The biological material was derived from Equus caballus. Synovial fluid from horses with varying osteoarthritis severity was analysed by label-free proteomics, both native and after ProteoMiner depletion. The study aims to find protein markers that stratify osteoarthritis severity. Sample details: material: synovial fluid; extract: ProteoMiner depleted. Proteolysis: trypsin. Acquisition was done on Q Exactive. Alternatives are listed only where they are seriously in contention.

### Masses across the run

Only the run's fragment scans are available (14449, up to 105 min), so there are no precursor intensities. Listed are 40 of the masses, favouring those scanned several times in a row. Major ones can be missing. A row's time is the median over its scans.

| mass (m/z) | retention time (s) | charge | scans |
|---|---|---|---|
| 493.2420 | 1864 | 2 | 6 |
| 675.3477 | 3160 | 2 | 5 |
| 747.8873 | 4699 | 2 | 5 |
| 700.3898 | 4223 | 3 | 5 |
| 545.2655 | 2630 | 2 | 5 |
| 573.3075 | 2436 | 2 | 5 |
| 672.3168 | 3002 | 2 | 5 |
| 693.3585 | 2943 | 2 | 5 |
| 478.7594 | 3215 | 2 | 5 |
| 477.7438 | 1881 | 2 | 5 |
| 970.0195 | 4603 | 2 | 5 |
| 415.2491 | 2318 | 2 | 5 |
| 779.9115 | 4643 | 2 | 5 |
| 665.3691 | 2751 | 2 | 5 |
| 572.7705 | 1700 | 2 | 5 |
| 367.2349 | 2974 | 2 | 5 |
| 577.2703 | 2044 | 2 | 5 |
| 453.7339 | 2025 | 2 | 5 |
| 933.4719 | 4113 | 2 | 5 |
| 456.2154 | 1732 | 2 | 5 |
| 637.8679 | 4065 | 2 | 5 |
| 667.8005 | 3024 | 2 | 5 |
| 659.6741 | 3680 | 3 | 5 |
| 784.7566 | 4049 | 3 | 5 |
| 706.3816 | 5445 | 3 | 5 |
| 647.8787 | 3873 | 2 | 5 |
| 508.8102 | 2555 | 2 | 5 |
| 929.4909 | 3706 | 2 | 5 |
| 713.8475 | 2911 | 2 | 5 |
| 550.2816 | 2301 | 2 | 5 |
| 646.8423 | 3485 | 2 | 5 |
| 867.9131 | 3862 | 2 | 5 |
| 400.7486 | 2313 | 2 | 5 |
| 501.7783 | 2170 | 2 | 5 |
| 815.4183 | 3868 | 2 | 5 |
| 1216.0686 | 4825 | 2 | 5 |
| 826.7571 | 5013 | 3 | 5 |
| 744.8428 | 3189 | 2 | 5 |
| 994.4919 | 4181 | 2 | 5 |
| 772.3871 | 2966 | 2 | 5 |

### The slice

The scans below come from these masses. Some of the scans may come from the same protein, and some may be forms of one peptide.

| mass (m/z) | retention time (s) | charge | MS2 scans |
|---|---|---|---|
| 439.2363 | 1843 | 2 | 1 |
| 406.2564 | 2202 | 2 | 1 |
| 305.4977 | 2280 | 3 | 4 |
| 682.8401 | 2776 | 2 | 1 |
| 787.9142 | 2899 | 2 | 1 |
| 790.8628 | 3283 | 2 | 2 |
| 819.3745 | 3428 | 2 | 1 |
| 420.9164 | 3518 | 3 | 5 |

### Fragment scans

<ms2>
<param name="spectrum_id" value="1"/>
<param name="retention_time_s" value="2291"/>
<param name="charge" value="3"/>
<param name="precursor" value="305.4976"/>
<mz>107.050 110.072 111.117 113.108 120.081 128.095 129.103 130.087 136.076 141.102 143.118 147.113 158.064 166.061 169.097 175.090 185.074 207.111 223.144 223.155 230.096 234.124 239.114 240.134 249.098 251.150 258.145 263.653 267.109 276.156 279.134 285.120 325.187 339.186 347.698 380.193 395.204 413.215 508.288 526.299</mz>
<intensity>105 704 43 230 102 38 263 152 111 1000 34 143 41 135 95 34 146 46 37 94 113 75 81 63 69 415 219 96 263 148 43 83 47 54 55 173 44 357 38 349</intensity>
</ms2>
Possible peptides:
* MEKLHEK (99%)
Peak annotations: imm(H) 110.072, y1-H2O+ 129.103, y1-NH3+ 130.087, y1+ 147.113, y3++ 207.111, y2-H2O+ 258.145, y4++ 263.653, y2+ 276.156, int(LHE) 380.193, y3-H2O+ 395.204, y3+ 413.215, y4-H2O+ 508.288, y4+ 526.299

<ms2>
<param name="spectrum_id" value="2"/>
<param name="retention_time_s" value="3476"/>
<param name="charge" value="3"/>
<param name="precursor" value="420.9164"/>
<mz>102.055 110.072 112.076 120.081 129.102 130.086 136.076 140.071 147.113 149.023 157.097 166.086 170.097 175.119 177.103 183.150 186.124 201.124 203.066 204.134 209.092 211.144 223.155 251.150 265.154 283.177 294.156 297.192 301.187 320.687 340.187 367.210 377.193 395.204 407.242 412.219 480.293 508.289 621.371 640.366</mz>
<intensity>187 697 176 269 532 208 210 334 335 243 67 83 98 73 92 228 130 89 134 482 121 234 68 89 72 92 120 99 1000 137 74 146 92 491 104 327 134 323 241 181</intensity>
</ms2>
Possible peptides:
* TGVHILPLEPGK (99%)
Peak annotations: imm(E) 102.055, imm(H) 110.072, y1-H2O+ 129.102, y1-NH3+ 130.086, y1+ 147.113, int(GV) 157.097, int(LP-CO) 183.150, y2-H2O+ 186.124, y2+ 204.134, int(LP) 211.144, int(HI-CO) 223.155, int(HI) 251.150, y3-H2O+ 283.177, int(GVH) 294.156, y3+ 301.187, y6++ 320.687, int(PLE) 340.187, a4+ 367.210, b4-H2O+ 377.193, b4+ 395.204, int(GVHI) 407.242, y4-H2O+ 412.219, a5+ 480.293, b5+ 508.289, b6+ 621.371, y6+ 640.366

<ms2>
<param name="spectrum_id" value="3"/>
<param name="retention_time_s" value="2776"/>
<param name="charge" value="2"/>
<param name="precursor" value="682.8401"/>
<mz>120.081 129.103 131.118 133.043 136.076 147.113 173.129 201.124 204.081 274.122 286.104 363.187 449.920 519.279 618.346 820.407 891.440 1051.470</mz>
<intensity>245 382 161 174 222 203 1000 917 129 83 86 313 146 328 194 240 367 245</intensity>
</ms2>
Possible peptides:
* SLLC[Carbamidomethyl]ASDVGVSEK (99%)
Peak annotations: y1-H2O+ 129.103, imm(C(cam)) 133.043, y1+ 147.113, a2+ 173.129, b2+ 201.124, int(LC[Carbamidomethyl]) 274.122, y3+ 363.187, y5+ 519.279, y6+ 618.346, y8+ 820.407, y9+ 891.440, y10+ 1051.470

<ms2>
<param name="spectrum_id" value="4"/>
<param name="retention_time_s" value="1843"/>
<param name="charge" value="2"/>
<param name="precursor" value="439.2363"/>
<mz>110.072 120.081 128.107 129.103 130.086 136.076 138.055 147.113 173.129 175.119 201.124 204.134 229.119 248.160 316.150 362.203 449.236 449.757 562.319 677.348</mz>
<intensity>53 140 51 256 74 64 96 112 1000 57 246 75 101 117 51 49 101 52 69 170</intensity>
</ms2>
Possible peptides:
* SLDLSNTK (99%)
Peak annotations: y1-H2O+ 129.103, y1-NH3+ 130.086, y1+ 147.113, a2+ 173.129, b2+ 201.124, int(LD) 229.119, y2+ 248.160, b3+ 316.150, y3+ 362.203, y4+ 449.236, y5+ 562.319, y6+ 677.348

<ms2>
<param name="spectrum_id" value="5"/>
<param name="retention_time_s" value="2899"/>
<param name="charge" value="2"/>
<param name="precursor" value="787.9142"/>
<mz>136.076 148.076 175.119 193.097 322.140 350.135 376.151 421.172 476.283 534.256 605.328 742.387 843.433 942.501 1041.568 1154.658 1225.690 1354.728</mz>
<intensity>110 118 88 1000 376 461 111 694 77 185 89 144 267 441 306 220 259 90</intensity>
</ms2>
Possible peptides:
* [Carbamidomethyl]-YEALVVTHESTIR (80%)
* anything else (20%)
Peak annotations: imm(Y) 136.076, y1+ 175.119, a1+ 193.097, a2+ 322.140, b2+ 350.135, b3+ 421.172, y4+ 476.283, b4+ 534.256, y5+ 605.328, y6+ 742.387, y7+ 843.433, y8+ 942.501, y9+ 1041.568, y10+ 1154.658, y11+ 1225.690, y12+ 1354.728

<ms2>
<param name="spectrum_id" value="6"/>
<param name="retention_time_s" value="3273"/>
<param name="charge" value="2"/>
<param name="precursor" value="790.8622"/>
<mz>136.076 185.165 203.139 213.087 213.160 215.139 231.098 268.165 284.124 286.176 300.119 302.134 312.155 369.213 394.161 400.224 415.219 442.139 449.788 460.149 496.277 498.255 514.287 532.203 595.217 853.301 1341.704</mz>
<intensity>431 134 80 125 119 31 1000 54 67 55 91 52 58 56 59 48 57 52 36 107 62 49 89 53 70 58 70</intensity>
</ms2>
Possible peptides:
* IVETALTPDSC[Carbamidomethyl]YPD (90%)
Peak annotations: imm(Y) 136.076, a2+ 185.165, y2-H2O+ 213.087, b2+ 213.160, int(LT) 215.139, y2+ 231.098, int(TAL-H2O) 268.165, int(ETA-H2O) 284.124, int(TAL) 286.176, int(PDS) 300.119, int(ETA) 302.134, y3+ 394.161, int(ETAL) 415.219, int(PDSC[Carbamidomethyl]) 460.149, b5-H2O+ 496.277, b5+ 514.287, y7+ 853.301

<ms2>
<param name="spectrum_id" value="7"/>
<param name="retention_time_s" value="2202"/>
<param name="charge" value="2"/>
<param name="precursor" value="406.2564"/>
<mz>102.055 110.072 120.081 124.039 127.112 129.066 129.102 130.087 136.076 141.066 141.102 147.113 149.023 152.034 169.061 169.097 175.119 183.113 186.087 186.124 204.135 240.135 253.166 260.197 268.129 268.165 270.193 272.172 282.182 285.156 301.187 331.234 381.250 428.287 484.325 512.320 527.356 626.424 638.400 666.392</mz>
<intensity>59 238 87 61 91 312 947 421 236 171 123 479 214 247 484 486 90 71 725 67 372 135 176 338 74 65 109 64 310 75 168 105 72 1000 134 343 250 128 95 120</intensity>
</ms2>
Possible peptides:
* GQVVPALK (99%)
Peak annotations: y1-H2O+ 129.102, y1-NH3+ 130.087, int(PA-CO) 141.102, y1+ 147.113, b2-NH3+ 169.061, int(PA) 169.097, b2+ 186.087, y2+ 260.197, b3-NH3+ 268.129, int(VPA) 268.165, int(PAL) 282.182, b3+ 285.156, y3+ 331.234, int(VPAL) 381.250, y4+ 428.287, y5+ 527.356, y6+ 626.424

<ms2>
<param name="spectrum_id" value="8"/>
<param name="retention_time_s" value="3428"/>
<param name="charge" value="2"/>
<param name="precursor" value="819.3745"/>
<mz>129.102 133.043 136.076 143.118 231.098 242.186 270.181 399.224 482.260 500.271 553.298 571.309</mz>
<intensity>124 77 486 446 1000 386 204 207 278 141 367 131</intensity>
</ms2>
Possible peptides:
* [Carbamidomethyl]-IVETALTPDSC[Carbamidomethyl]YPD (40%)
* anything else (60%)
Peak annotations: imm(C(cam)) 133.043, imm(Y) 136.076, a1+ 143.118, y2+ 231.098, a2+ 242.186, b2+ 270.181, b3+ 399.224, b4-H2O+ 482.260, b4+ 500.271, b5-H2O+ 553.298, b5+ 571.309

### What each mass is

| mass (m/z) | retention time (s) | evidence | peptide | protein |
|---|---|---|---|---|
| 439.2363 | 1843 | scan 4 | SLDLSNTK | C4a anaphylatoxin (A0A9L0R7H5) |
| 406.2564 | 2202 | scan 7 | GQVVPALK | CPN2 |
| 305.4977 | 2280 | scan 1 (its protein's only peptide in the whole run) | MEKLHEK | BLTP3A (rests on one peptide) |
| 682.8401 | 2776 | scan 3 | SLLC[Carbamidomethyl]ASDVGVSEK | A2M |
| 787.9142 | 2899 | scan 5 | [Carbamidomethyl]-YEALVVTHESTIR (uncertain) | FGG, if the peptide is right |
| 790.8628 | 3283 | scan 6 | IVETALTPDSC[Carbamidomethyl]YPD | Joining chain of multimeric IgA and IgM (A0A9L0RV55) |
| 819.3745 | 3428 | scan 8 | [Carbamidomethyl]-IVETALTPDSC[Carbamidomethyl]YPD (only a guess) | Joining chain of multimeric IgA and IgM (A0A9L0RV55), if the peptide is right |
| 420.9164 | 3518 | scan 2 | TGVHILPLEPGK | A2M |

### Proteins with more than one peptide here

- Scans 2 and 3: 2 peptides of Alpha-2-macroglobulin (A2M, F6QAD8). These scans cover residues 510-521 and 913-925 of its 1467 residues.